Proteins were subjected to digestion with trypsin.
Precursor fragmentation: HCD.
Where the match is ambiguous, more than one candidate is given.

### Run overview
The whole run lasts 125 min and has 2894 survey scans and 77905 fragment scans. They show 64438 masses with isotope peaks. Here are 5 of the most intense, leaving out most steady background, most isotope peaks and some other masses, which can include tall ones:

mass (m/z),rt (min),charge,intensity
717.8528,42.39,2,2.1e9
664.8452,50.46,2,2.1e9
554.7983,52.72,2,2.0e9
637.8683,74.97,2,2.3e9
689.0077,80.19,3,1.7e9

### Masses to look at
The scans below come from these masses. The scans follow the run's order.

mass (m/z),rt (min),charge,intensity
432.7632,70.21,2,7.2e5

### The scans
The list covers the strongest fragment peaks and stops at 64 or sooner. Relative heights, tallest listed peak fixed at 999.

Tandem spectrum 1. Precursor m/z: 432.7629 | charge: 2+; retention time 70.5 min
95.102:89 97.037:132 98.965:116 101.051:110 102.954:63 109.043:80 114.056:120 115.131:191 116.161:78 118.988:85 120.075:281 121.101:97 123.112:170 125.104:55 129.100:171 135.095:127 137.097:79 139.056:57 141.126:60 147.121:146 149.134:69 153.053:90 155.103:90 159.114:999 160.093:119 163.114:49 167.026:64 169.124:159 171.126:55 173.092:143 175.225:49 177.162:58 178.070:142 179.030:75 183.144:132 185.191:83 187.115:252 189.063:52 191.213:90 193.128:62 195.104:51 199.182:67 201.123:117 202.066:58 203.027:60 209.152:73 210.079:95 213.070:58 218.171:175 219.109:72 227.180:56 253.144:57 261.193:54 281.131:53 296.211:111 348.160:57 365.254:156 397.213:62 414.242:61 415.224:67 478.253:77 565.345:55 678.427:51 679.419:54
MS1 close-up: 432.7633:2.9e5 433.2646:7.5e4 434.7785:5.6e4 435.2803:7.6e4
Peak assignments:
- y5+, 565.35
- y6+, 678.43
- b2+, 187.12
- y1-H2O+, 129.10
- y2-NH3+, 201.12
- a2+, 159.11
Hits:
1. SVISLFAK [0.30]
2. SVLSLFAK [0.30]

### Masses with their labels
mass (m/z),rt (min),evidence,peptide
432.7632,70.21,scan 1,SVISLFAK (only a guess)